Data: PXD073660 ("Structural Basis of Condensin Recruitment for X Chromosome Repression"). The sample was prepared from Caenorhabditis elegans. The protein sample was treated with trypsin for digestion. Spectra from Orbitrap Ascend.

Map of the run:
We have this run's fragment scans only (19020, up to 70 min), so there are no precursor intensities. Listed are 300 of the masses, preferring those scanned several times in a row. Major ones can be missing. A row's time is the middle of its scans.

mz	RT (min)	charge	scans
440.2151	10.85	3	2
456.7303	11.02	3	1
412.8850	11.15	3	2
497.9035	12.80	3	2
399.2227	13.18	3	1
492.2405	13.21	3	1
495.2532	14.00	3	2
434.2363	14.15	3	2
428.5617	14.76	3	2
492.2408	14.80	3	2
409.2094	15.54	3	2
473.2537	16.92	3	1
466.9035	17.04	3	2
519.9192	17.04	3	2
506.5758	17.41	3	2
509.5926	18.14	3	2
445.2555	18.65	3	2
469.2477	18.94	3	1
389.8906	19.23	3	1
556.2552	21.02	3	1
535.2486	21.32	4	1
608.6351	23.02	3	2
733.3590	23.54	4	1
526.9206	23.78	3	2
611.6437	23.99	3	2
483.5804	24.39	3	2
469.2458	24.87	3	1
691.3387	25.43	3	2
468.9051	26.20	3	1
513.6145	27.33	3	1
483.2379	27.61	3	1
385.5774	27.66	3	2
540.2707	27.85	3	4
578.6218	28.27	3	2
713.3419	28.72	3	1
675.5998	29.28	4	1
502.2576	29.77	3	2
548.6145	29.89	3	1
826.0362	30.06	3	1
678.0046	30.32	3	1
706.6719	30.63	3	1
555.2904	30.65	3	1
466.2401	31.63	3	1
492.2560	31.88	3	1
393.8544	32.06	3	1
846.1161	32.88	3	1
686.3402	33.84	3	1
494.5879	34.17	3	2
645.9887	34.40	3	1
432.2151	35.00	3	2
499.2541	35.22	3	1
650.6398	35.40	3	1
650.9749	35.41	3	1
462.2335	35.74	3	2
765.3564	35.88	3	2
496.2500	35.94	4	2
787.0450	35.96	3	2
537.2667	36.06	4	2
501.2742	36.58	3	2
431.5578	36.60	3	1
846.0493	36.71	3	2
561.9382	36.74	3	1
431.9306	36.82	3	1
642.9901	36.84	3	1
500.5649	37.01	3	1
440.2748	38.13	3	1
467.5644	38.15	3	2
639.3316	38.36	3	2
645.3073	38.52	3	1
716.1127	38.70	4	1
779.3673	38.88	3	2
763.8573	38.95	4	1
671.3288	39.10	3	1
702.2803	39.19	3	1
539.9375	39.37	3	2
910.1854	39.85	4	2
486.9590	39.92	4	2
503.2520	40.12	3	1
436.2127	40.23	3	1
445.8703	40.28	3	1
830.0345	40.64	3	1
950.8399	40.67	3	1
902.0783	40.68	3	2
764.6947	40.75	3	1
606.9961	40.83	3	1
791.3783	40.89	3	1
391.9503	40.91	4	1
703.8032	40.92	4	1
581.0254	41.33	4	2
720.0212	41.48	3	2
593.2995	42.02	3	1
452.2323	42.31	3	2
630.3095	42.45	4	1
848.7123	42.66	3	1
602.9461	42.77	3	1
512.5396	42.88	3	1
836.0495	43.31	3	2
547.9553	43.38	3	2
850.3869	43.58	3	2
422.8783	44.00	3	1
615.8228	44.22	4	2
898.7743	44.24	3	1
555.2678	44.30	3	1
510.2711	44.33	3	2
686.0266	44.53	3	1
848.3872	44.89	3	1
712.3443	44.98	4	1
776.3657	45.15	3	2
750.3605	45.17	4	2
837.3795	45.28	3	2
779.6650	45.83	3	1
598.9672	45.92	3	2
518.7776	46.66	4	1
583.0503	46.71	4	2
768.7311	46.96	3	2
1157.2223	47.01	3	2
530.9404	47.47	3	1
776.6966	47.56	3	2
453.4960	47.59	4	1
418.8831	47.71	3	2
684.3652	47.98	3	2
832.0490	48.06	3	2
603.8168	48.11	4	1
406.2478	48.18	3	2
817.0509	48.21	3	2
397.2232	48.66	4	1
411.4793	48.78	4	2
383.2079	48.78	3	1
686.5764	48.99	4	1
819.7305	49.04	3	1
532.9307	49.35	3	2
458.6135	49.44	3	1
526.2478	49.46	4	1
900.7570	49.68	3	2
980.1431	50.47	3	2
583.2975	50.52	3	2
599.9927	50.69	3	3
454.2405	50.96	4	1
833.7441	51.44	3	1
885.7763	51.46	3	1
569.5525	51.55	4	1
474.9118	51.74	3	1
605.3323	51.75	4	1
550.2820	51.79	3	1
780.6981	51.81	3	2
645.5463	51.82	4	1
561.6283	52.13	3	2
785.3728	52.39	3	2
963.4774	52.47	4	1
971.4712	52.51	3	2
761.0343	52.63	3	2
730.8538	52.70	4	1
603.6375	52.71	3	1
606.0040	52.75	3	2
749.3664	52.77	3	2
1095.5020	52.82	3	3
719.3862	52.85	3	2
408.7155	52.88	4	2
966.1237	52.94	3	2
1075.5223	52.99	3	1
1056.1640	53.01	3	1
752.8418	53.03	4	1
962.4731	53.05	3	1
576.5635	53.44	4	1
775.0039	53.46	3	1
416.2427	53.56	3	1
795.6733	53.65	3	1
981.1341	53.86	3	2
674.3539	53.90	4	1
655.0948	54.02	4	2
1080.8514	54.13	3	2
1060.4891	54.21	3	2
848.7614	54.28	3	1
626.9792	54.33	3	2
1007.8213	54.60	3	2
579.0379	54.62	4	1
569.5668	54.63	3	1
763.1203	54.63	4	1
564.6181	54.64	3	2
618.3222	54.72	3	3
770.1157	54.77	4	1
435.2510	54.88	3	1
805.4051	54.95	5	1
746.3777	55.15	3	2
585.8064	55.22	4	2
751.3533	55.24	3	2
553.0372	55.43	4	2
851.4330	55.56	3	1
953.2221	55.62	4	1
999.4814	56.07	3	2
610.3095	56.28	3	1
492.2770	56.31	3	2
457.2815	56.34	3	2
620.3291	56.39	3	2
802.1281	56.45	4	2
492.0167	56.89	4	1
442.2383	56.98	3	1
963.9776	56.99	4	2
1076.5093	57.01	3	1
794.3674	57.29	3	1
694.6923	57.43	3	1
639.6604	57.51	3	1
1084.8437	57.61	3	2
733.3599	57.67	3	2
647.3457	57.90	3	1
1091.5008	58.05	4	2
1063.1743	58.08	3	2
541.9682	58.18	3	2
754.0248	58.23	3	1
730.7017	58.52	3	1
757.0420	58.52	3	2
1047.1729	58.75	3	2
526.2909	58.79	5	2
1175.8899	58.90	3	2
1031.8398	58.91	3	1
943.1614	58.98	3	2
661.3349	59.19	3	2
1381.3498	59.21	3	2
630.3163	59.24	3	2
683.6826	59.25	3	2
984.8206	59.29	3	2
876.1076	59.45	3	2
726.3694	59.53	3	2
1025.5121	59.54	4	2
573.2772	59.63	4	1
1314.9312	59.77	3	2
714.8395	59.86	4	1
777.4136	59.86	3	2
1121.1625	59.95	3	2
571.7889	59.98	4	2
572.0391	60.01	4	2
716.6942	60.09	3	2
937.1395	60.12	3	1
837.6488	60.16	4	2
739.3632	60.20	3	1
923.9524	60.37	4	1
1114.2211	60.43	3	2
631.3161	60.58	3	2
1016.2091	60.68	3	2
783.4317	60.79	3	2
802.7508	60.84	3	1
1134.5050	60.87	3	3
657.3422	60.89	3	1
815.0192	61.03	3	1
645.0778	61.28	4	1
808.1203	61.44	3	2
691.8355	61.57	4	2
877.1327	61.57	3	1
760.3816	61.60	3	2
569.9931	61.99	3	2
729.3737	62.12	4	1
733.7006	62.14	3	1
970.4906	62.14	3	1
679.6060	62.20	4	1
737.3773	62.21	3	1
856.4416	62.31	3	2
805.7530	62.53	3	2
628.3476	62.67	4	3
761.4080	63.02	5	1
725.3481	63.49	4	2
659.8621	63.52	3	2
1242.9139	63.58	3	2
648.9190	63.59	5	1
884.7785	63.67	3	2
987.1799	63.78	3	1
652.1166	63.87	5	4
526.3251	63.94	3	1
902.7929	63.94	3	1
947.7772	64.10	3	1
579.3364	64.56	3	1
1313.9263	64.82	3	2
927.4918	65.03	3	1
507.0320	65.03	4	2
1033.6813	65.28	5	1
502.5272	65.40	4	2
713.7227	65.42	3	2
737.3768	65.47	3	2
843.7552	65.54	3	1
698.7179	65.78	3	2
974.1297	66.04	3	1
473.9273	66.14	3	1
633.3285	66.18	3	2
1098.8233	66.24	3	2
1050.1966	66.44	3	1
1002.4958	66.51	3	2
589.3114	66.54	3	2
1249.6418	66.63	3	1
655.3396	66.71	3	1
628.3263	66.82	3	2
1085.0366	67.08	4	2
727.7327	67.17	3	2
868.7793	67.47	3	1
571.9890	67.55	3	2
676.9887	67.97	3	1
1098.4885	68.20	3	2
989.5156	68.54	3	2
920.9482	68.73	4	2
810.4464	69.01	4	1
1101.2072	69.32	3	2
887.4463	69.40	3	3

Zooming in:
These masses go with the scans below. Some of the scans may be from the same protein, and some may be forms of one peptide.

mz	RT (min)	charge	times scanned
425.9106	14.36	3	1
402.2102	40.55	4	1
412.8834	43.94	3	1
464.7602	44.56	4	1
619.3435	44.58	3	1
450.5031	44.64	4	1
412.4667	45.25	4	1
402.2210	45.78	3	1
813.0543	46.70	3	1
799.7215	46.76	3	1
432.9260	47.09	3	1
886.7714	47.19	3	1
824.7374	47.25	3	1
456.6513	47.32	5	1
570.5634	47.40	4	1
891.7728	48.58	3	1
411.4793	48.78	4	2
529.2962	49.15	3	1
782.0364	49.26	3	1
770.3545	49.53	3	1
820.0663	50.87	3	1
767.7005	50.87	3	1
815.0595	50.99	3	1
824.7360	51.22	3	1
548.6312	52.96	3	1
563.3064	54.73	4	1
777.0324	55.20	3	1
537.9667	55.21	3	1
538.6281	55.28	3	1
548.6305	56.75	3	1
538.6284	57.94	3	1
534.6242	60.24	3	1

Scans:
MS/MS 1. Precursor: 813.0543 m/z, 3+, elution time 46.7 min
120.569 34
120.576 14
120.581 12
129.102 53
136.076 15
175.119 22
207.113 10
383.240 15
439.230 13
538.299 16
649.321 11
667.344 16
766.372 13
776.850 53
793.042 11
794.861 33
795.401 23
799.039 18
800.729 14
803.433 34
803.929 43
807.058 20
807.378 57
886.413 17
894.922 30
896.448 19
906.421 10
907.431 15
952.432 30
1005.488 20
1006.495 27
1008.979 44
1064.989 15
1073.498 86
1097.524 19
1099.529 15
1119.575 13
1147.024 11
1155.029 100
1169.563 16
Hits:
#1 KYELDQEVIEASNTQEVTYR with a sodium ion in place of a proton (+21.982 Da); the site is not settled (90%)
Protein: Chromosome condensation protein dpy-27 (dpy-27, P48996)
Peak labels:
136.08: immonium Y
175.12: y(1)+
439.23: y(3)+
538.30: y(4)+
649.32: b(5)+
667.34: y(5)+
766.37: y(13)++
795.40: y(6)+
807.06: p-H2O+++
807.38: p-NH3+++
886.41: y(15)-NH3++
894.92: y(15)++
896.45: y(7)+
906.42: b(7)+
952.43: y(16)++
1005.49: b(8)+
1008.98: y(17)++
1064.99: y(18)-NH3++
1073.50: y(18)++
1097.52: y(9)+
1155.03: y(19)++

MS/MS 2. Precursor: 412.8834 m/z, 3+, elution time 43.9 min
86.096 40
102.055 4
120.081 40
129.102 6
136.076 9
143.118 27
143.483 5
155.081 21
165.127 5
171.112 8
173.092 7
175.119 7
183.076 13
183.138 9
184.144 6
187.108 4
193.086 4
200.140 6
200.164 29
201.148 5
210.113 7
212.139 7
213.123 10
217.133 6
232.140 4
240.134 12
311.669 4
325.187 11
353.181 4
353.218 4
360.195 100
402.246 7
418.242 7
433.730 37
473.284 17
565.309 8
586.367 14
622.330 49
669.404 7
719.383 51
Hits:
#1 EAGLFPGFK(+58.01)GR (75%)
Protein: Chromosome condensation protein dpy-27 (dpy-27, P48996), if the peptide is right
Peak labels:
86.10: immonium L/I
102.06: a(1)+
120.08: immonium F
143.12: GL-CO internal
155.08: PG internal
171.11: GL internal
173.09: a(2)+
175.12: y(1)+
183.08: b(2)-H2O+
232.14: y(2)+
311.67: y(5)++
353.18: b(4)-H2O+
360.20: y(6)++
418.24: y(3)+
433.73: y(7)++
565.31: y(4)+
622.33: y(5)+
719.38: y(6)+

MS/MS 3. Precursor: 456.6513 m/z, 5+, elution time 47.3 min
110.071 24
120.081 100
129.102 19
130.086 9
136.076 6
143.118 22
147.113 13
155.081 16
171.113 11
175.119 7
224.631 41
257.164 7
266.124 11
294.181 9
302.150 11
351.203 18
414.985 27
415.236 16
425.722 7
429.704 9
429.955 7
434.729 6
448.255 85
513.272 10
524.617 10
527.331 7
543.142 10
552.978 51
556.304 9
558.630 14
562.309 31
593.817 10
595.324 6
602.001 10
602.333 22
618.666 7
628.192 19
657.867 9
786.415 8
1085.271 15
Hits:
#1 HQATAKLH(+57.02)ELKEAGLFPGFK (15%)
#2 HQATAK(+57.02)LHELKEAGLFPGFK (10%)
#3 HQATAKLHE(+57.02)LKEAGLFPGFK (5%)
The doubt is over which residue is modified.
Protein: Chromosome condensation protein dpy-27 (dpy-27, P48996), if the peptide is right
Peak labels (first sequence):
110.07: immonium H
120.08: immonium F
129.10: y(1)-H2O+
130.09: y(1)-NH3+
143.12: GL-CO internal
147.11: y(1)+
155.08: PG internal
171.11: GL internal
224.63: y(4)++
266.12: b(2)+
294.18: y(2)+
302.15: FPG internal
351.20: y(3)+
415.24: GLFP internal
448.26: y(4)+
524.62: b(14)+++
562.31: b(15)+++
593.82: b(10)++
595.32: y(5)+
657.87: b(11)++
786.42: b(14)++

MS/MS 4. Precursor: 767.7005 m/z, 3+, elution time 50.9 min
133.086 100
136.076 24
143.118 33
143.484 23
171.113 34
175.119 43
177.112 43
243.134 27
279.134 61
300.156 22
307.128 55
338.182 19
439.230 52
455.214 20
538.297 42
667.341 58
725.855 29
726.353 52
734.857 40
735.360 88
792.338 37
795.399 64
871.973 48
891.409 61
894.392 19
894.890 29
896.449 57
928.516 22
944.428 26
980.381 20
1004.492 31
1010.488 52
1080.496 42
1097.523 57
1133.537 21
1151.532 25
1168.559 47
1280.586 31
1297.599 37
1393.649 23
Relative to scan 1, the neutral mass is about 136.06 Da lighter. Shared peaks include scan 1's y(1)+, y(3)+, y(4)+, y(5)+, y(6)+, y(7)+ and y(9)+.
Hits:
#1 YE(+14.02)LDQEVIEASNTQEVTYR (85%)
Protein: Chromosome condensation protein dpy-27 (dpy-27, P48996)
Peak labels:
136.08: immonium Y
175.12: y(1)+
243.13: IE internal
279.13: a(2)+
307.13: b(2)+
338.18: y(2)+
439.23: y(3)+
538.30: y(4)+
667.34: y(5)+
792.34: b(6)+
795.40: y(6)+
891.41: b(7)+
896.45: y(7)+
1004.49: b(8)+
1010.49: y(8)+
1080.50: y(9)-NH3+
1097.52: y(9)+
1133.54: b(9)+
1151.53: y(10)-NH3+
1168.56: y(10)+
1280.59: y(11)-NH3+
1297.60: y(11)+
1393.65: y(12)-NH3+

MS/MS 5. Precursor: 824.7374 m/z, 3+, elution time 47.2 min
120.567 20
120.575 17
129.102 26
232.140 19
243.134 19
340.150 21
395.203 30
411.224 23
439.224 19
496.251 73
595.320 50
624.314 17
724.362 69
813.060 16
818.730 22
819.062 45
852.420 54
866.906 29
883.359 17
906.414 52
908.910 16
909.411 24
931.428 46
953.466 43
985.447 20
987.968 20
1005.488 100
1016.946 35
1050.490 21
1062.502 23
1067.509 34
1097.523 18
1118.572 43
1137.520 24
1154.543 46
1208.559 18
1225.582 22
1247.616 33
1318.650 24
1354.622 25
Hits: unidentified

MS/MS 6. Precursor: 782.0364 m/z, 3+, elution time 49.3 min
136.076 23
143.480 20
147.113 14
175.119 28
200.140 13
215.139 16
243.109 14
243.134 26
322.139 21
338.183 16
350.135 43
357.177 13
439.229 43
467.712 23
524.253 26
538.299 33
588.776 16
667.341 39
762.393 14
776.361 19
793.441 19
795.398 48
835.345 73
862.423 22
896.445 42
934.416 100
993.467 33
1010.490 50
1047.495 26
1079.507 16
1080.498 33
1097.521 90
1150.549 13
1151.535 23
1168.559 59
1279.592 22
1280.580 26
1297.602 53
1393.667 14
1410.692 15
Relative to scan 4, the neutral mass is about 43.01 Da heavier. Shared peaks include scan 4's y(4)+, y(5)+, y(6)+, y(7)+, y(8)+, y(9)+, y(10)+ and y(11)+. Shifted by that mass: that scan's b(2)+ to 350.14, b(6)+ to 835.35, b(7)+ to 934.42, b(8)+ to 1047.50.
Hits:
#1 YE(+57.02)LDQEVIEASNTQEVTYR (60%)
#2 (+57.02)-YELDQEVIEASNTQEVTYR (5%)
The doubt is over which residue is modified.
Protein: Chromosome condensation protein dpy-27 (dpy-27, P48996), if the peptide is right
Peak labels (first sequence):
136.08: immonium Y
175.12: y(1)+
215.14: IE-CO internal
243.13: IE internal
322.14: a(2)+
338.18: y(2)+
350.14: b(2)+
357.18: LDQ internal
439.23: y(3)+
538.30: y(4)+
667.34: y(5)+
776.36: p-NH3+++
795.40: y(6)+
835.35: b(6)+
896.45: y(7)+
934.42: b(7)+
993.47: y(8)-NH3+
1010.49: y(8)+
1047.50: b(8)+
1079.51: y(9)-H2O+
1080.50: y(9)-NH3+
1097.52: y(9)+
1150.55: y(10)-H2O+
1151.54: y(10)-NH3+
1168.56: y(10)+
1279.59: y(11)-H2O+
1280.58: y(11)-NH3+
1297.60: y(11)+
1393.67: y(12)-NH3+
1410.69: y(12)+

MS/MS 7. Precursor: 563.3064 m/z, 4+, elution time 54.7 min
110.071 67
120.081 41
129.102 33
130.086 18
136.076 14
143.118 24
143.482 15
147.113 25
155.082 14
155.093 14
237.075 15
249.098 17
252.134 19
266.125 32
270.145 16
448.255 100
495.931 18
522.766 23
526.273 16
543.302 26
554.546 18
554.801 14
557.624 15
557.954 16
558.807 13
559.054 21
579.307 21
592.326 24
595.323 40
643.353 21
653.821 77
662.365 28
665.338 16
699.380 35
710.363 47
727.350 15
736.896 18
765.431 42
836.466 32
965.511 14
Hits:
#1 HQATAK(+27.99)LHELKEAGLFPGFK (70%)
#2 HQAT(+27.99)AKLHELKEAGLFPGFK (15%)
The doubt is over which residue is modified.
Protein: Chromosome condensation protein dpy-27 (dpy-27, P48996)
Peak labels (first sequence):
110.07: immonium H
120.08: immonium F
129.10: y(1)-H2O+
130.09: y(1)-NH3+
147.11: y(1)+
155.08: PG internal
249.10: b(2)-NH3+
266.13: b(2)+
448.26: y(4)+
495.93: b(13)+++
522.77: b(9)++
558.81: p-H2O++++
559.05: p-NH3++++
579.31: b(10)++
595.32: y(5)+
643.35: b(11)++
662.37: y(18)+++
665.34: b(6)+
736.90: y(13)++
765.43: y(7)+
836.47: y(8)+
965.51: y(9)+

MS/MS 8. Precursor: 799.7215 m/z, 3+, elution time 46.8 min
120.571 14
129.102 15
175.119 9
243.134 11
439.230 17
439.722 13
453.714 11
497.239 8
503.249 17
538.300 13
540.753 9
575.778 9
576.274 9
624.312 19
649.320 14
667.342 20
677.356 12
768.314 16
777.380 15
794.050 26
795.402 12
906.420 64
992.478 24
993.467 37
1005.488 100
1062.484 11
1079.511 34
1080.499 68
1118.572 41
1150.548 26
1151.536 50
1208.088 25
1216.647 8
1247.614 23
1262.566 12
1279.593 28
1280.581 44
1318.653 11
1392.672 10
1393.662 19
Against scan 1, this peptide measures about 40.00 Da lighter. The peaks in common include that scan's b(5)+, b(7)+, b(8)+, y(1)+, y(3)+, y(4)+, y(5)+ and y(6)+.
Hits:
#1 KYELDQEVIEASNT(-18.01)QEVTYR (85%)
Protein: Chromosome condensation protein dpy-27 (dpy-27, P48996)
Peak labels:
175.12: y(1)+
243.13: EL internal
439.23: y(3)+
439.72: y(7)++
453.71: b(7)++
503.25: b(8)++
538.30: y(4)+
575.78: y(10)++
576.27: y(10)++ 13C
624.31: b(10)++
649.32: b(5)+
667.34: y(5)+
777.38: b(6)+
794.05: p-NH3+++
795.40: y(6)+
906.42: b(7)+
992.48: y(8)+
1005.49: b(8)+
1062.48: y(9)-NH3+
1079.51: y(9)+
1118.57: b(9)+
1150.55: y(10)+
1247.61: b(10)+
1262.57: y(11)-NH3+
1279.59: y(11)+
1318.65: b(11)+
1392.67: y(12)+

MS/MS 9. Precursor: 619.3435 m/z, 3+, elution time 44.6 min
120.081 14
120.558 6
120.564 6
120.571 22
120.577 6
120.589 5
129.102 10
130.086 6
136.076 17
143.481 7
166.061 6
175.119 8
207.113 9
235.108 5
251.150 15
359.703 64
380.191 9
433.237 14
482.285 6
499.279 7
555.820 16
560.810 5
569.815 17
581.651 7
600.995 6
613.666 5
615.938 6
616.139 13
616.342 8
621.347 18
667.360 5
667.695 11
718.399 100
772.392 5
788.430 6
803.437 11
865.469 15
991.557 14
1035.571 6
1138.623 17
Hits:
#1 LHELKEAGLFPGFK(+57.02)GR (35%)
Protein: Chromosome condensation protein dpy-27 (dpy-27, P48996), if the peptide is right
Peak labels:
120.08: immonium F
175.12: y(1)+
251.15: b(2)+
359.70: y(6)++
380.19: b(3)+
433.24: y(7)++
560.81: b(10)-H2O++
569.82: b(10)++
581.65: y(15)+++
613.67: p-NH3+++
621.35: y(5)+
718.40: y(6)+
803.44: y(14)++
865.47: y(7)+
991.56: b(9)+
1035.57: y(9)+
1138.62: b(10)+

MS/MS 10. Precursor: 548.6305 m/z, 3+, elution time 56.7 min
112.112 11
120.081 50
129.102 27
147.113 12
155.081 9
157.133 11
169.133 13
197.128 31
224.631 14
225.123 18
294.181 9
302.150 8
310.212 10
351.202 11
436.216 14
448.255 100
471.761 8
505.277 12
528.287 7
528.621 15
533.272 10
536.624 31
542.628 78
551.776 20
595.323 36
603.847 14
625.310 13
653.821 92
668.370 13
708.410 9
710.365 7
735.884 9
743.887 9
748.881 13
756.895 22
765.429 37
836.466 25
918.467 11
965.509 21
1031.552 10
Hits: no confident match

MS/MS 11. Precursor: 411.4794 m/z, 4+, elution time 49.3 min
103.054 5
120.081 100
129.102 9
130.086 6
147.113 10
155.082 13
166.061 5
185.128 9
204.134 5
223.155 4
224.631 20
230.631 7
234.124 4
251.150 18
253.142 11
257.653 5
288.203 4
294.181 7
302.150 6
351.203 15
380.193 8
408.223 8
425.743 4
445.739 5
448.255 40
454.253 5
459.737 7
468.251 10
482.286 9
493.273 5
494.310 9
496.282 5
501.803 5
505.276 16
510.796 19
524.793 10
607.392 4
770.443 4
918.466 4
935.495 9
Hits:
#1 LHELK(+57.02)EAGLFPGFK (50%)
#2 LHELKE(+57.02)AGLFPGFK (20%)
The doubt is over which residue is modified.
Protein: Chromosome condensation protein dpy-27 (dpy-27, P48996), if the peptide is right
Peak labels (first sequence):
120.08: immonium F
129.10: y(1)-H2O+
130.09: y(1)-NH3+
147.11: y(1)+
155.08: PG internal
223.16: a(2)+
224.63: y(4)++
251.15: b(2)+
294.18: y(2)+
302.15: FPG internal
351.20: y(3)+
380.19: b(3)+
448.26: y(4)+
459.74: b(8)-NH3++
468.25: b(8)++
493.27: b(4)+
524.79: b(9)++
918.47: b(8)-NH3+
935.50: b(8)+

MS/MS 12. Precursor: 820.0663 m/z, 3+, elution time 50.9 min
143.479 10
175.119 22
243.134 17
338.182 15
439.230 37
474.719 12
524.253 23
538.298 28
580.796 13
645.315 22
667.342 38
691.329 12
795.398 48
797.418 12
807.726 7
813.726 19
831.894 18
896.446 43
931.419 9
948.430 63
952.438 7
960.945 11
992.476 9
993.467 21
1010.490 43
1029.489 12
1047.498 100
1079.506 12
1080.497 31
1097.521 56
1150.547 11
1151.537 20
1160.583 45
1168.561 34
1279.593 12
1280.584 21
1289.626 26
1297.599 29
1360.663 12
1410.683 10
Against scan 1, this peptide measures about 21.04 Da heavier. Recurring here: scan 1's y(1)+, y(3)+, y(4)+, y(5)+, y(6)+, y(7)+ and y(9)+.
Hits:
#1 (+43.01)-KYELDQEVIEASNTQEVTYR (80%)
#2 K(+43.01)YELDQEVIEASNTQEVTYR (10%)
The doubt is over which residue is modified.
Protein: Chromosome condensation protein dpy-27 (dpy-27, P48996)
Peak labels (first sequence):
175.12: y(1)+
243.13: EL internal
338.18: y(2)+
439.23: y(3)+
538.30: y(4)+
667.34: y(5)+
795.40: y(6)+
896.45: y(7)+
931.42: b(7)-H2O+
952.44: b(16)-NH3++
960.95: b(16)++
992.48: y(8)-H2O+
993.47: y(8)-NH3+
1010.49: y(8)+
1079.51: y(9)-H2O+
1080.50: y(9)-NH3+
1097.52: y(9)+
1150.55: y(10)-H2O+
1151.54: y(10)-NH3+
1168.56: y(10)+
1279.59: y(11)-H2O+
1280.58: y(11)-NH3+
1297.60: y(11)+
1410.68: y(12)+

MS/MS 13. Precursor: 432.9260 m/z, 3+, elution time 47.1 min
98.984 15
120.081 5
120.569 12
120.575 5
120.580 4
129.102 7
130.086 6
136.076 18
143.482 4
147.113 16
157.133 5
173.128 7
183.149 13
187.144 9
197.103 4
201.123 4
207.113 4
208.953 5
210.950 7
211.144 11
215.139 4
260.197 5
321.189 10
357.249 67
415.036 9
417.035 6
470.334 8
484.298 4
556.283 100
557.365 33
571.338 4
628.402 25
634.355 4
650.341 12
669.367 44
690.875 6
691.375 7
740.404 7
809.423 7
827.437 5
Hits:
#1 GRLGD(+57.02)LASIPIK (50%)
#2 (+57.02)-GRLGDLASIPIK (15%)
The doubt is over which residue is modified.
Protein: Chromosome condensation protein dpy-27 (dpy-27, P48996), if the peptide is right
Peak labels (first sequence):
129.10: y(1)-H2O+
130.09: y(1)-NH3+
147.11: y(1)+
173.13: SI-CO internal
183.15: IP-CO internal
197.10: b(2)-NH3+
201.12: SI internal
211.14: IP internal
260.20: y(2)+
357.25: y(3)+
470.33: y(4)+
556.28: b(5)+
557.37: y(5)+
628.40: y(6)+
669.37: b(6)+
740.40: b(7)+
809.42: b(8)-H2O+
827.44: b(8)+

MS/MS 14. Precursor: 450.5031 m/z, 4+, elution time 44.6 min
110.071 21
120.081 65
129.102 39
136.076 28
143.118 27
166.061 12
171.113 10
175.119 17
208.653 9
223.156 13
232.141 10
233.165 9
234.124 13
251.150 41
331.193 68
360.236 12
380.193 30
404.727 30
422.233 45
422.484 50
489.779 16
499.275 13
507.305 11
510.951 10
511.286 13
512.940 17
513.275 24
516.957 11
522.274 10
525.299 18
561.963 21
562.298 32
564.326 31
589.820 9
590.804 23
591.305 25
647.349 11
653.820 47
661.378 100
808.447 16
Hits:
#1 LHELKEAGLFPGFKGR (99%)
Protein: Chromosome condensation protein dpy-27 (dpy-27, P48996)
Peak labels:
110.07: immonium H
120.08: immonium F
143.12: GL-CO internal
171.11: GL internal
175.12: y(1)+
223.16: a(2)+
232.14: y(2)+
251.15: b(2)+
331.19: y(6)++
360.24: y(3)+
380.19: b(3)+
404.73: y(7)++
422.23: y(15)++++
422.48: y(15)++++ 13C
489.78: y(9)++
507.31: y(4)+
516.96: y(14)+++
525.30: y(10)++
564.33: y(5)+
589.82: y(11)++
661.38: y(6)+
808.45: y(7)+

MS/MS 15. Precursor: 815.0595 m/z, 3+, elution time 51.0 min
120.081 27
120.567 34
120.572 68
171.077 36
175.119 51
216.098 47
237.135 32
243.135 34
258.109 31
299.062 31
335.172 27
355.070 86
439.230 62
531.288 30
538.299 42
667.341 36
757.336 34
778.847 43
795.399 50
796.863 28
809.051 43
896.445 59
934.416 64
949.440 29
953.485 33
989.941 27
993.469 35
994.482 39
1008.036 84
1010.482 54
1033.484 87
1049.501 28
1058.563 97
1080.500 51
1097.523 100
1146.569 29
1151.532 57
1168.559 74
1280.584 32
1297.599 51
Against scan 1, the neutral mass is about 6.02 Da heavier. The peaks in common include that scan's y(1)+, y(3)+, y(4)+, y(5)+, y(6)+, y(7)+ and y(9)+.
Hits:
#1 (+27.99)-KYELDQEVIEASNTQEVTYR (60%)
#2 K(+27.99)YELDQEVIEASNTQEVTYR (20%)
The doubt is over which residue is modified.
Protein: Chromosome condensation protein dpy-27 (dpy-27, P48996), if the peptide is right
Peak labels (first sequence):
175.12: y(1)+
216.10: b(3)-H2O++
243.14: EL internal
258.11: QE internal
439.23: y(3)+
538.30: y(4)+
667.34: y(5)+
795.40: y(6)+
809.05: p-H2O+++
896.45: y(7)+
934.42: b(7)+
993.47: y(8)-NH3+
1010.48: y(8)+
1033.48: b(8)+
1080.50: y(9)-NH3+
1097.52: y(9)+
1146.57: b(9)+
1151.53: y(10)-NH3+
1168.56: y(10)+
1280.58: y(11)-NH3+
1297.60: y(11)+

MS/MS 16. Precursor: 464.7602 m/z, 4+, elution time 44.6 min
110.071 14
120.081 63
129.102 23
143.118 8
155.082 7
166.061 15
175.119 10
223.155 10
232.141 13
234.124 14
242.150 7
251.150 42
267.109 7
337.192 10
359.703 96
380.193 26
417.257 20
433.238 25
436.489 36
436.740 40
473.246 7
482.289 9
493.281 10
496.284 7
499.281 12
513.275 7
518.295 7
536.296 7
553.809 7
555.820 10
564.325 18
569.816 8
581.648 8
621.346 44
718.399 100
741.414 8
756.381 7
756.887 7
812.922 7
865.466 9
Relative to scan 14, this peptide measures about 57.03 Da heavier. Recurring here: scan 14's b(2)+, b(3)+, y(1)+ and y(2)+. Moved by the same mass, divided by the ion's charge: scan 14's y(3)+ to 417.26, y(4)+ to 564.33, y(5)+ to 621.35, y(6)+ to 718.40, y(6)++ to 359.70.
Hits:
#1 LHELKEAGLFPGFK(+57.02)GR (90%)
Protein: Chromosome condensation protein dpy-27 (dpy-27, P48996)
Peak labels:
110.07: immonium H
120.08: immonium F
155.08: PG internal
175.12: y(1)+
223.16: a(2)+
232.14: y(2)+
242.15: AGL internal
251.15: b(2)+
267.11: HE internal
359.70: y(6)++
380.19: b(3)+
417.26: y(3)+
433.24: y(7)++
436.49: y(15)++++
436.74: y(15)++++ 13C
493.28: b(4)+
496.28: b(9)++
518.30: y(9)++
553.81: y(10)++
564.33: y(4)+
569.82: b(10)++
581.65: y(15)+++
621.35: y(5)+
718.40: y(6)+
865.47: y(7)+

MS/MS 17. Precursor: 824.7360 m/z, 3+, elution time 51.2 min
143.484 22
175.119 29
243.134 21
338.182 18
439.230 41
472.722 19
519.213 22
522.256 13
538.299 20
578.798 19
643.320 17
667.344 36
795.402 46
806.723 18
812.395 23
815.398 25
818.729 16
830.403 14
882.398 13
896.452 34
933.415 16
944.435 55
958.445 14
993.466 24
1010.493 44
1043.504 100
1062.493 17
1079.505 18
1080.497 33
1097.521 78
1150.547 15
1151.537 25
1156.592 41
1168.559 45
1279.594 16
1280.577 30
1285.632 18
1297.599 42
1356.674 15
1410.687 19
Against scan 1, this peptide measures about 35.05 Da heavier. Shared peaks include scan 1's y(1)+, y(3)+, y(4)+, y(5)+, y(6)+, y(7)+ and y(9)+.
Hits:
#1 (+57.02)-KYELDQEVIEASNTQEVTYR (60%)
#2 K(+57.02)YELDQEVIEASNTQEVTYR (5%)
The doubt is over which residue is modified.
Protein: Chromosome condensation protein dpy-27 (dpy-27, P48996), if the peptide is right
Peak labels (first sequence):
175.12: y(1)+
243.13: EL internal
338.18: y(2)+
439.23: y(3)+
538.30: y(4)+
667.34: y(5)+
795.40: y(6)+
818.73: p-H2O+++
830.40: b(14)-H2O++
896.45: y(7)+
993.47: y(8)-NH3+
1010.49: y(8)+
1079.51: y(9)-H2O+
1080.50: y(9)-NH3+
1097.52: y(9)+
1150.55: y(10)-H2O+
1151.54: y(10)-NH3+
1168.56: y(10)+
1279.59: y(11)-H2O+
1280.58: y(11)-NH3+
1297.60: y(11)+
1410.69: y(12)+

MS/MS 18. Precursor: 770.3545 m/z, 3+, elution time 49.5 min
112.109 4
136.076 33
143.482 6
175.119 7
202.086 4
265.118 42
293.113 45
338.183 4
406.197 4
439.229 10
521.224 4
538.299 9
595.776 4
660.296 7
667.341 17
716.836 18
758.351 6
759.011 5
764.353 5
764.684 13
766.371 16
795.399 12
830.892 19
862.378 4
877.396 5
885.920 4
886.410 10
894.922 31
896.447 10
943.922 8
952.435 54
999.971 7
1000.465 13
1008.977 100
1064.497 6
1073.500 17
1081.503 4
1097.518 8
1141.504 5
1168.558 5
Relative to scan 1, this peptide measures about 128.10 Da lighter. Recurring here: that scan's y(6)+, y(7)+, y(9)+, y(13)++, y(15)++, y(16)++, y(17)++ and y(18)++. Moved by the same mass: that scan's b(5)+ to 521.22 (b(4)+ here), b(8)+ to 877.40 (b(7)+ here).
Hits:
#1 YELDQEVIEASNTQEVTYR plus a sodium ion in place of a proton (+21.982 Da), site not determined (90%)
Protein: Chromosome condensation protein dpy-27 (dpy-27, P48996)
Peak labels:
136.08: immonium Y
175.12: y(1)+
265.12: a(2)+
293.11: b(2)+
338.18: y(2)+
406.20: b(3)+
439.23: y(3)+
521.22: b(4)+
538.30: y(4)+
660.30: y(11)++
667.34: y(5)+
716.84: y(12)++
764.35: p-H2O+++
764.68: p-NH3+++
766.37: y(13)++
795.40: y(6)+
830.89: y(14)++
877.40: b(7)+
885.92: y(15)-H2O++
886.41: y(15)-NH3++
894.92: y(15)++
896.45: y(7)+
943.92: y(16)-NH3++
952.44: y(16)++
999.97: y(17)-H2O++
1000.47: y(17)-NH3++
1008.98: y(17)++
1064.50: y(18)-H2O++
1073.50: y(18)++
1097.52: y(9)+
1141.50: b(9)+
1168.56: y(10)+

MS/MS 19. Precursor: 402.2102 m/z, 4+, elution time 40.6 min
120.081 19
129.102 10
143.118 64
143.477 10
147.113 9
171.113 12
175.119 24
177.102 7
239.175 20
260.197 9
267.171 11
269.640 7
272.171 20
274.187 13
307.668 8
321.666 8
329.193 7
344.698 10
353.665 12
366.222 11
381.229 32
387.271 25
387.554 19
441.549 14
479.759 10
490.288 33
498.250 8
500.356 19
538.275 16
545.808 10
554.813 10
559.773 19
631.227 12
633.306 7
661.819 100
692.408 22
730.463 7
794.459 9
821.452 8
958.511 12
Hits: not identified

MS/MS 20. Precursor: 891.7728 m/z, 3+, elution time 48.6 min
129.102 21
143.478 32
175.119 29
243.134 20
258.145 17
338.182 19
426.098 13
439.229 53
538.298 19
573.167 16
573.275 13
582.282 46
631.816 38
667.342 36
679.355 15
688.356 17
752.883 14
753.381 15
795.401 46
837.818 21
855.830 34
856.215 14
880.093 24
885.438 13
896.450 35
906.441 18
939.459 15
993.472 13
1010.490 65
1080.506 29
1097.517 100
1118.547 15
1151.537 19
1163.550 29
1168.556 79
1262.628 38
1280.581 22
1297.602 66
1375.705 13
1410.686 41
Hits:
#1 SK(+43.01)KYELDQEVIEASNTQEVTYR (35%)
#2 SKK(+43.01)YELDQEVIEASNTQEVTYR (35%)
#3 (+43.01)-SKKYELDQEVIEASNTQEVTYR (15%)
The doubt is over which residue is modified.
Protein: Chromosome condensation protein dpy-27 (dpy-27, P48996)
Peak labels (first sequence):
175.12: y(1)+
243.13: EL internal
338.18: y(2)+
439.23: y(3)+
538.30: y(4)+
667.34: y(5)+
753.38: b(12)++
795.40: y(6)+
896.45: y(7)+
993.47: y(8)-NH3+
1010.49: y(8)+
1080.51: y(9)-NH3+
1097.52: y(9)+
1151.54: y(10)-NH3+
1168.56: y(10)+
1280.58: y(11)-NH3+
1297.60: y(11)+
1410.69: y(12)+

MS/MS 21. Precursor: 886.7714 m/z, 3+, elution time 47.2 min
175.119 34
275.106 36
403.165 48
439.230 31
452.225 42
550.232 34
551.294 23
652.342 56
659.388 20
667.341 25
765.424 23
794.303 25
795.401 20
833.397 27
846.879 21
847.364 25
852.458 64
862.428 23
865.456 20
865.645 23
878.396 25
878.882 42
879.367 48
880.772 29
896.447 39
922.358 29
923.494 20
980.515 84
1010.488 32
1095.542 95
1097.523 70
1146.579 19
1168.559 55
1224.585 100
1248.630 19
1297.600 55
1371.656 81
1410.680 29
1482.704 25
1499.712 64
Hits:
#1 SKK(+27.99)YELDQEVIEASNTQEVTYR (15%)
#2 SK(+27.99)KYELDQEVIEASNTQEVTYR (15%)
#3 S(+27.99)KKYELDQEVIEASNTQEVTYR (5%)
The doubt is over which residue is modified.
Protein: Chromosome condensation protein dpy-27 (dpy-27, P48996), if the peptide is right
Peak labels (first sequence):
175.12: y(1)+
439.23: y(3)+
667.34: y(5)+
795.40: y(6)+
880.77: p-H2O+++
896.45: y(7)+
1010.49: y(8)+
1097.52: y(9)+
1168.56: y(10)+
1297.60: y(11)+
1410.68: y(12)+

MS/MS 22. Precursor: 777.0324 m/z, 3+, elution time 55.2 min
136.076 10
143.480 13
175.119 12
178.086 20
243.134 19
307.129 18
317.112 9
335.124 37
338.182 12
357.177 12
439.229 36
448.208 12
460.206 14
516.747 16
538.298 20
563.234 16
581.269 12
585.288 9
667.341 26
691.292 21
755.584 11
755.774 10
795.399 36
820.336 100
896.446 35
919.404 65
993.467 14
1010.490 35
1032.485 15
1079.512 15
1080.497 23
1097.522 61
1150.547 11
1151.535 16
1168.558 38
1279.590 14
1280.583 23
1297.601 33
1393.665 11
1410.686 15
Against scan 18, this peptide measures about 20.03 Da heavier. Shared peaks include that scan's y(2)+, y(3)+, y(4)+, y(5)+, y(6)+, y(7)+, y(9)+ and y(10)+.
Hits:
#1 (+42.01)-YELDQEVIEASNTQEVTYR (70%)
Protein: Chromosome condensation protein dpy-27 (dpy-27, P48996), if the peptide is right
Peak labels:
136.08: immonium Y
175.12: y(1)+
178.09: a(1)+
243.13: EL internal
307.13: a(2)+
317.11: b(2)-H2O+
335.12: b(2)+
338.18: y(2)+
357.18: LDQ internal
439.23: y(3)+
448.21: b(3)+
538.30: y(4)+
563.23: b(4)+
667.34: y(5)+
691.29: b(5)+
795.40: y(6)+
820.34: b(6)+
896.45: y(7)+
919.40: b(7)+
993.47: y(8)-NH3+
1010.49: y(8)+
1032.49: b(8)+
1079.51: y(9)-H2O+
1080.50: y(9)-NH3+
1097.52: y(9)+
1150.55: y(10)-H2O+
1151.54: y(10)-NH3+
1168.56: y(10)+
1279.59: y(11)-H2O+
1280.58: y(11)-NH3+
1297.60: y(11)+
1393.67: y(12)-NH3+
1410.69: y(12)+

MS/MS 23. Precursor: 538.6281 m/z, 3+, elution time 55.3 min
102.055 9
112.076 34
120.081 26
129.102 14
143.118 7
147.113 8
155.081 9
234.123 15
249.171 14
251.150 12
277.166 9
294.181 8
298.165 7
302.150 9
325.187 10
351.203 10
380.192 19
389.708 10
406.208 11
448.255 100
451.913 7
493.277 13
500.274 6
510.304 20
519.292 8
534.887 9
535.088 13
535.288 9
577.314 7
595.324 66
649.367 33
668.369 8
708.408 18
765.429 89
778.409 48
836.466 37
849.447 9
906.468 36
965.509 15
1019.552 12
Relative to scan 16, this peptide measures about 242.15 Da lighter. The peaks in common include scan 16's b(2)+, b(3)+ and b(4)+.
Hits:
#1 LHELK(+27.99)EAGLFPGFK (90%)
Protein: Chromosome condensation protein dpy-27 (dpy-27, P48996)
Peak labels:
102.06: immonium E
120.08: immonium F
129.10: y(1)-H2O+
147.11: y(1)+
155.08: PG internal
251.15: b(2)+
294.18: y(2)+
298.17: y(5)++
302.15: FPG internal
325.19: b(5)++
351.20: y(3)+
380.19: b(3)+
389.71: b(6)++
448.26: y(4)+
493.28: b(4)+
595.32: y(5)+
649.37: b(5)+
708.41: y(6)+
765.43: y(7)+
778.41: b(6)+
836.47: y(8)+
849.45: b(7)+
906.47: b(8)+
965.51: y(9)+
1019.55: b(9)+

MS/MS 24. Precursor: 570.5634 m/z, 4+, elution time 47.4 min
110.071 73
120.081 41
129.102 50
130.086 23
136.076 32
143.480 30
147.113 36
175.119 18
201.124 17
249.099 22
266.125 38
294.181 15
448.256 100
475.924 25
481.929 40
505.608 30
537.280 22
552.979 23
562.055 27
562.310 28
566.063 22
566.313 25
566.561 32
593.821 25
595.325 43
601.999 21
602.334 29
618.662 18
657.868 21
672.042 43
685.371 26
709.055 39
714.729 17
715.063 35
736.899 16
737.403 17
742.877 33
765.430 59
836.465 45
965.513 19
Relative to scan 23, this peptide measures about 665.36 Da heavier. Shared peaks include scan 23's y(1)+, y(2)+, y(4)+, y(5)+, y(7)+, y(8)+ and y(9)+. Shifted by that mass, divided by the ion's charge: that scan's b(5)++ to 657.87 (b(11)++ here).
Hits:
#1 HQATAK(+57.02)LHELKEAGLFPGFK (60%)
#2 HQATAKLH(+57.02)ELKEAGLFPGFK (10%)
The doubt is over which residue is modified.
Protein: Chromosome condensation protein dpy-27 (dpy-27, P48996), if the peptide is right
Peak labels (first sequence):
110.07: immonium H
120.08: immonium F
129.10: y(1)-H2O+
130.09: y(1)-NH3+
147.11: y(1)+
249.10: b(2)-NH3+
266.13: b(2)+
294.18: y(2)+
448.26: y(4)+
481.93: b(12)+++
505.61: b(13)+++
537.28: b(9)++
562.31: b(15)+++
566.06: p-H2O++++
566.31: p-NH3++++
566.56: p-NH3++++ 13C
593.82: b(10)++
595.33: y(5)+
657.87: b(11)++
672.04: y(18)+++
714.73: y(19)+++
715.06: y(19)+++ 13C
736.90: y(13)++
737.40: y(13)++ 13C
765.43: y(7)+
836.47: y(8)+
965.51: y(9)+

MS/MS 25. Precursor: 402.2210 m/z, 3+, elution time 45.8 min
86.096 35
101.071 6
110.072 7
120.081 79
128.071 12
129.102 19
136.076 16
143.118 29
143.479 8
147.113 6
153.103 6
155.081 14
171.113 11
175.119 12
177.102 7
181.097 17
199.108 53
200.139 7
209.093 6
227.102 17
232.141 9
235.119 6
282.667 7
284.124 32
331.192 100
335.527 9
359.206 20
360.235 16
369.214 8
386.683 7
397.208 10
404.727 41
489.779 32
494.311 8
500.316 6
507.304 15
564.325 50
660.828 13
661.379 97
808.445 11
Relative to scan 14, the neutral mass is about 594.34 Da lighter. The peaks in common include scan 14's y(3)+, y(4)+, y(5)+, y(6)+, y(6)++, y(7)+, y(7)++ and y(9)++.
Hits:
#1 (+26.02)-EAGLFPGFKGR (85%)
Protein: Chromosome condensation protein dpy-27 (dpy-27, P48996)
Peak labels:
86.10: immonium L/I
120.08: immonium F
128.07: a(1)+
143.12: GL-CO internal
155.08: PG internal
171.11: GL internal
175.12: y(1)+
199.11: a(2)+
209.09: b(2)-H2O+
227.10: b(2)+
232.14: y(2)+
282.67: y(5)++
284.12: b(3)+
331.19: y(6)++
360.24: y(3)+
369.21: a(4)+
397.21: b(4)+
404.73: y(7)++
489.78: y(9)++
507.30: y(4)+
564.33: y(5)+
661.38: y(6)+
808.45: y(7)+

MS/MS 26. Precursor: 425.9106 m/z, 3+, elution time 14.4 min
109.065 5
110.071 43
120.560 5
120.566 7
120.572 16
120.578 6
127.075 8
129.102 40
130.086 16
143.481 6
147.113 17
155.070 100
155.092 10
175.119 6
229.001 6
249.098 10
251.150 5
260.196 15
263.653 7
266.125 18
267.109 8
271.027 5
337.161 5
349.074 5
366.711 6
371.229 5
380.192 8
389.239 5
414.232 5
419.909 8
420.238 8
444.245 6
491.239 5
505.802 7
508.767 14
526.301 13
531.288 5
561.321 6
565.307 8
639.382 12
Hits:
#1 HQATAKLHELK (99%)
Protein: Chromosome condensation protein dpy-27 (dpy-27, P48996)
Peak labels:
110.07: immonium H
129.10: y(1)-H2O+
130.09: y(1)-NH3+
147.11: y(1)+
249.10: b(2)-NH3+
251.15: LH internal
260.20: y(2)+
263.65: y(4)++
266.13: b(2)+
267.11: HE internal
337.16: b(3)+
366.71: b(7)-H2O++
371.23: y(3)-H2O+
380.19: LHE internal
389.24: y(3)+
419.91: p-H2O+++
420.24: p-NH3+++
444.25: b(8)++
491.24: b(5)-H2O+
505.80: y(9)++
508.77: b(9)++
526.30: y(4)+
561.32: y(10)-NH3++
565.31: b(10)++
639.38: y(5)+

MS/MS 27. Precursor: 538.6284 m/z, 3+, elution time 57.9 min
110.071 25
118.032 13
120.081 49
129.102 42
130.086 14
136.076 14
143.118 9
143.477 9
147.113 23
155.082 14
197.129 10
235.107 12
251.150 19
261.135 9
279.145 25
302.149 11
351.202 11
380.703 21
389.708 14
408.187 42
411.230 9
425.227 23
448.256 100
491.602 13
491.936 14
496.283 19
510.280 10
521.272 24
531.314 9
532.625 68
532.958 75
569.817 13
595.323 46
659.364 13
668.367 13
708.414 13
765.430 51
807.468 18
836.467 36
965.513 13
Same precursor as scan 23, but 3 min later. A modification may sit on another residue here, which would move the fragments between the two sites. The peaks in common include that scan's y(1)+, y(3)+, y(4)+, y(5)+, y(6)+, y(7)+, y(8)+ and y(9)+.
Hits:
#1 (+27.99)-LHELKEAGLFPGFK (90%)
Protein: Chromosome condensation protein dpy-27 (dpy-27, P48996)
Peak labels:
110.07: immonium H
120.08: immonium F
129.10: y(1)-H2O+
130.09: y(1)-NH3+
147.11: y(1)+
155.08: PG internal
251.15: a(2)+
279.15: b(2)+
302.15: FPG internal
351.20: y(3)+
380.70: b(6)-H2O++
389.71: b(6)++
408.19: b(3)+
425.23: b(7)++
448.26: y(4)+
491.60: y(13)+++
491.94: y(13)+++ 13C
510.28: b(9)++
521.27: b(4)+
532.63: p-H2O+++
532.96: p-H2O+++ 13C
595.32: y(5)+
659.36: y(12)-H2O++
668.37: y(12)++
708.41: y(6)+
765.43: y(7)+
836.47: y(8)+
965.51: y(9)+

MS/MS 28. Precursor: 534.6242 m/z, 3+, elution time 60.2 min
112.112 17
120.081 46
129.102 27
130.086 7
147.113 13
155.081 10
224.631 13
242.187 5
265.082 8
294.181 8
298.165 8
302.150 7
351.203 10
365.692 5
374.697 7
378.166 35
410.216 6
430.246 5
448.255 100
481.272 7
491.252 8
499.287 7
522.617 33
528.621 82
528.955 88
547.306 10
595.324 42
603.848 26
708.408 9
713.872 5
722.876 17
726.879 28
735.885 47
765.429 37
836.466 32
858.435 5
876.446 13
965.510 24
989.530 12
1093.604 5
Hits:
#1 LH(+15.99)ELKEAGLFPGFK (40%)
Protein: Chromosome condensation protein dpy-27 (dpy-27, P48996), if the peptide is right
Peak labels:
120.08: immonium F
129.10: y(1)-H2O+
130.09: y(1)-NH3+
147.11: y(1)+
155.08: PG internal
224.63: y(4)++
242.19: LK internal
294.18: y(2)+
298.17: y(5)++
302.15: FPG internal
351.20: y(3)+
430.25: y(4)-H2O+
448.26: y(4)+
528.62: p-H2O+++
528.96: p-NH3+++
547.31: y(10)++
595.32: y(5)+
603.85: y(11)++
708.41: y(6)+
735.89: y(13)-H2O++
765.43: y(7)+
836.47: y(8)+
965.51: y(9)+
1093.60: y(10)+

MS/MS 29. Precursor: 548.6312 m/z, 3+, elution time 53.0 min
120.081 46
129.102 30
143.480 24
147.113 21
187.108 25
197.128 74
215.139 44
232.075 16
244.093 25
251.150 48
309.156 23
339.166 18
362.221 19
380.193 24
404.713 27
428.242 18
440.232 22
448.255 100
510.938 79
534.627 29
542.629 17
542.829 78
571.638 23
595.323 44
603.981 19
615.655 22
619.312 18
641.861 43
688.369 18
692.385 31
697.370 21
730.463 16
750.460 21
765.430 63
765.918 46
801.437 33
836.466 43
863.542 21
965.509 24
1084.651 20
Relative to scan 27, the neutral mass is about 30.01 Da heavier. Shared peaks include that scan's y(1)+, y(4)+, y(5)+, y(7)+, y(8)+ and y(9)+. Shifted by that mass, divided by the ion's charge: scan 27's b(6)++ to 404.71, b(7)++ to 440.23.
Hits:
#1 LHELK(+58.01)EAGLFPGFK (75%)
Protein: Chromosome condensation protein dpy-27 (dpy-27, P48996), if the peptide is right
Peak labels:
120.08: immonium F
129.10: y(1)-H2O+
147.11: y(1)+
251.15: b(2)+
380.19: b(3)+
404.71: b(6)++
440.23: b(7)++
448.26: y(4)+
510.94: y(13)+++
542.63: p-H2O+++
595.32: y(5)+
688.37: y(12)-H2O++
697.37: y(12)++
765.43: y(7)+
836.47: y(8)+
965.51: y(9)+

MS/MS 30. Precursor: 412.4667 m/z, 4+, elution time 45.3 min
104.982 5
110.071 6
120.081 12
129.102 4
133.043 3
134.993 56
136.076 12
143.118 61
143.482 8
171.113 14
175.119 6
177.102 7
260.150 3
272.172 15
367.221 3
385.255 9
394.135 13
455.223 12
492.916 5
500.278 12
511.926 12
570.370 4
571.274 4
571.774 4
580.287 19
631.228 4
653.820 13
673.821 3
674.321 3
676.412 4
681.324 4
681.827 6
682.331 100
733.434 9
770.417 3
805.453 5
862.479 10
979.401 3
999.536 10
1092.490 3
Hits:
#1 IGIGFC(+57.02)HEYK(+57.02)LPR (75%)
Protein: Chromosome condensation protein dpy-27 (dpy-27, P48996), if the peptide is right
Peak labels:
110.07: immonium H
120.08: immonium F
133.04: immonium C(cam)
136.08: immonium Y
143.12: a(2)+
171.11: b(2)+
175.12: y(1)+
272.17: y(2)+
367.22: y(5)++
385.26: y(3)+
455.22: y(10)+++
492.92: y(11)+++
511.93: y(12)+++
570.37: y(4)+
571.77: y(8)-NH3++
580.29: y(8)++
653.82: y(9)++
673.82: y(10)-NH3++
674.32: y(10)-NH3++ 13C
682.33: y(10)++
733.43: y(5)+
862.48: y(6)+
999.54: y(7)+

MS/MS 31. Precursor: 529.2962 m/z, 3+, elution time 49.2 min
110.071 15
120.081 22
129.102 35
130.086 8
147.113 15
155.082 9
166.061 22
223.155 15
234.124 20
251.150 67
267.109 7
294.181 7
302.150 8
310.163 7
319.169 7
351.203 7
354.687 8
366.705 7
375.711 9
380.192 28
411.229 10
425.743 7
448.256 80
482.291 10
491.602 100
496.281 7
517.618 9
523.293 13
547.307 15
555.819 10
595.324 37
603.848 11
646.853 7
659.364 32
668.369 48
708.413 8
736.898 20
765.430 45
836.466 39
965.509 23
Compared with scan 23, the neutral mass is about 28.00 Da lighter. Shared peaks include scan 23's y(2)+, y(3)+, y(4)+, y(5)+, y(6)+, y(7)+, y(8)+ and y(9)+. Moved by the same mass, divided by the ion's charge: scan 23's b(6)++ to 375.71.
Hits:
#1 LHELKEAGLFPGFK (99%)
Protein: Chromosome condensation protein dpy-27 (dpy-27, P48996)
Peak labels:
110.07: immonium H
120.08: immonium F
129.10: y(1)-H2O+
130.09: y(1)-NH3+
147.11: y(1)+
155.08: PG internal
223.16: a(2)+
251.15: b(2)+
267.11: HE internal
294.18: y(2)+
302.15: FPG internal
351.20: y(3)+
366.71: b(6)-H2O++
375.71: b(6)++
380.19: b(3)+
411.23: b(7)++
448.26: y(4)+
491.60: y(13)+++
496.28: b(9)++
523.29: p-H2O+++
547.31: y(10)++
595.32: y(5)+
603.85: y(11)++
646.85: b(12)++
659.36: y(12)-H2O++
668.37: y(12)++
708.41: y(6)+
736.90: y(13)++
765.43: y(7)+
836.47: y(8)+
965.51: y(9)+

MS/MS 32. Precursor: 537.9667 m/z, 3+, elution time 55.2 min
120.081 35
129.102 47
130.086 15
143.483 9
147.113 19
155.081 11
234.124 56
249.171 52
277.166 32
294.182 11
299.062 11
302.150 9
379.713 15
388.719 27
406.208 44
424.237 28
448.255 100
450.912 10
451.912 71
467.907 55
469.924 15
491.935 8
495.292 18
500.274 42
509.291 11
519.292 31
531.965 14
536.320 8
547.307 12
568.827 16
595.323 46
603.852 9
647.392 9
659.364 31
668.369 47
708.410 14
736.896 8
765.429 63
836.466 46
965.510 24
Against scan 31, this peptide measures about 26.01 Da heavier. Recurring here: that scan's y(6)+, y(7)+, y(8)+, y(9)+, y(10)++, y(11)++, y(12)++ and y(13)++. Moved by the same mass, divided by the ion's charge: scan 31's b(2)+ to 277.17, b(3)+ to 406.21, b(6)++ to 388.72, b(7)++ to 424.24, b(9)++ to 509.29.
Hits:
#1 (+26.02)-LHELKEAGLFPGFK (90%)
Protein: Chromosome condensation protein dpy-27 (dpy-27, P48996)
Peak labels:
120.08: immonium F
129.10: y(1)-H2O+
130.09: y(1)-NH3+
147.11: y(1)+
155.08: PG internal
249.17: a(2)+
277.17: b(2)+
294.18: y(2)+
302.15: FPG internal
379.71: b(6)-H2O++
388.72: b(6)++
406.21: b(3)+
424.24: b(7)++
448.26: y(4)+
500.27: ELKE internal
509.29: b(9)++
519.29: b(4)+
531.97: p-H2O+++
547.31: y(10)++
595.32: y(5)+
603.85: y(11)++
647.39: b(5)+
659.36: y(12)-H2O++
668.37: y(12)++
708.41: y(6)+
736.90: y(13)++
765.43: y(7)+
836.47: y(8)+
965.51: y(9)+

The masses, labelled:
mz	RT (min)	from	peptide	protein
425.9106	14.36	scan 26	HQATAKLHELK	dpy-27
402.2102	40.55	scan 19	not assigned	-
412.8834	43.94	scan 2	EAGLFPGFK(+58.01)GR (uncertain)	dpy-27, if the peptide is right
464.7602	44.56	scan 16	LHELKEAGLFPGFK(+57.02)GR	dpy-27
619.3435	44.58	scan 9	LHELKEAGLFPGFK(+57.02)GR (only a guess)	dpy-27, if the peptide is right
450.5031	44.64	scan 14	LHELKEAGLFPGFKGR	dpy-27
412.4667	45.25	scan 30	IGIGFC(+57.02)HEYK(+57.02)LPR (uncertain)	dpy-27, if the peptide is right
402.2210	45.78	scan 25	(+26.02)-EAGLFPGFKGR	dpy-27
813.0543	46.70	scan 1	KYELDQEVIEASNTQEVTYR with a sodium ion in place of a proton (+21.982 Da); the site is not settled	dpy-27
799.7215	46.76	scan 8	KYELDQEVIEASNT(-18.01)QEVTYR	dpy-27
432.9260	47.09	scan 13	GRLGD(+57.02)LASIPIK (uncertain)	dpy-27, if the peptide is right
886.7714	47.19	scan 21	SKK(+27.99)YELDQEVIEASNTQEVTYR (only a guess)	dpy-27, if the peptide is right
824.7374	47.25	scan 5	not assigned	-
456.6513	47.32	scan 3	HQATAKLH(+57.02)ELKEAGLFPGFK (only a guess)	dpy-27, if the peptide is right
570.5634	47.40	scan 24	HQATAK(+57.02)LHELKEAGLFPGFK (uncertain)	dpy-27, if the peptide is right
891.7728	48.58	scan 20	SK(+43.01)KYELDQEVIEASNTQEVTYR (site uncertain)	dpy-27
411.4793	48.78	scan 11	LHELK(+57.02)EAGLFPGFK (uncertain)	dpy-27, if the peptide is right
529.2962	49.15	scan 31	LHELKEAGLFPGFK	dpy-27
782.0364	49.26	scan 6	YE(+57.02)LDQEVIEASNTQEVTYR (uncertain)	dpy-27, if the peptide is right
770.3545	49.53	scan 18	YELDQEVIEASNTQEVTYR, carrying a sodium ion in place of a proton (+21.982 Da) at an undetermined site	dpy-27
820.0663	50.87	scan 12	(+43.01)-KYELDQEVIEASNTQEVTYR (site uncertain)	dpy-27
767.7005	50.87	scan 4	YE(+14.02)LDQEVIEASNTQEVTYR	dpy-27
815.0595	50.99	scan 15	(+27.99)-KYELDQEVIEASNTQEVTYR (uncertain)	dpy-27, if the peptide is right
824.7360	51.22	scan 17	(+57.02)-KYELDQEVIEASNTQEVTYR (uncertain)	dpy-27, if the peptide is right
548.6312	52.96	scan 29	LHELK(+58.01)EAGLFPGFK (uncertain)	dpy-27, if the peptide is right
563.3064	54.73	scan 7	HQATAK(+27.99)LHELKEAGLFPGFK (site uncertain)	dpy-27
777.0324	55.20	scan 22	(+42.01)-YELDQEVIEASNTQEVTYR (uncertain)	dpy-27, if the peptide is right
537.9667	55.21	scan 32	(+26.02)-LHELKEAGLFPGFK	dpy-27
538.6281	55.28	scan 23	LHELK(+27.99)EAGLFPGFK	dpy-27
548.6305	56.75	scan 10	not assigned	-
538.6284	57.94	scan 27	(+27.99)-LHELKEAGLFPGFK	dpy-27
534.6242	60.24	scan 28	LH(+15.99)ELKEAGLFPGFK (only a guess)	dpy-27, if the peptide is right

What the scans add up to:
- Scans 1, 4, 7, 8, 12, 14, 16, 18, 20, 23, 25, 26, 27, 31 and 32: 8 peptides of Chromosome condensation protein dpy-27 (dpy-27, P48996). These scans cover residues 583-626 of its 1469 residues. Scans 2, 3, 6, 9, 11, 13, 15, 17, 21, 22, 24, 28, 29 and 30 may belong here too.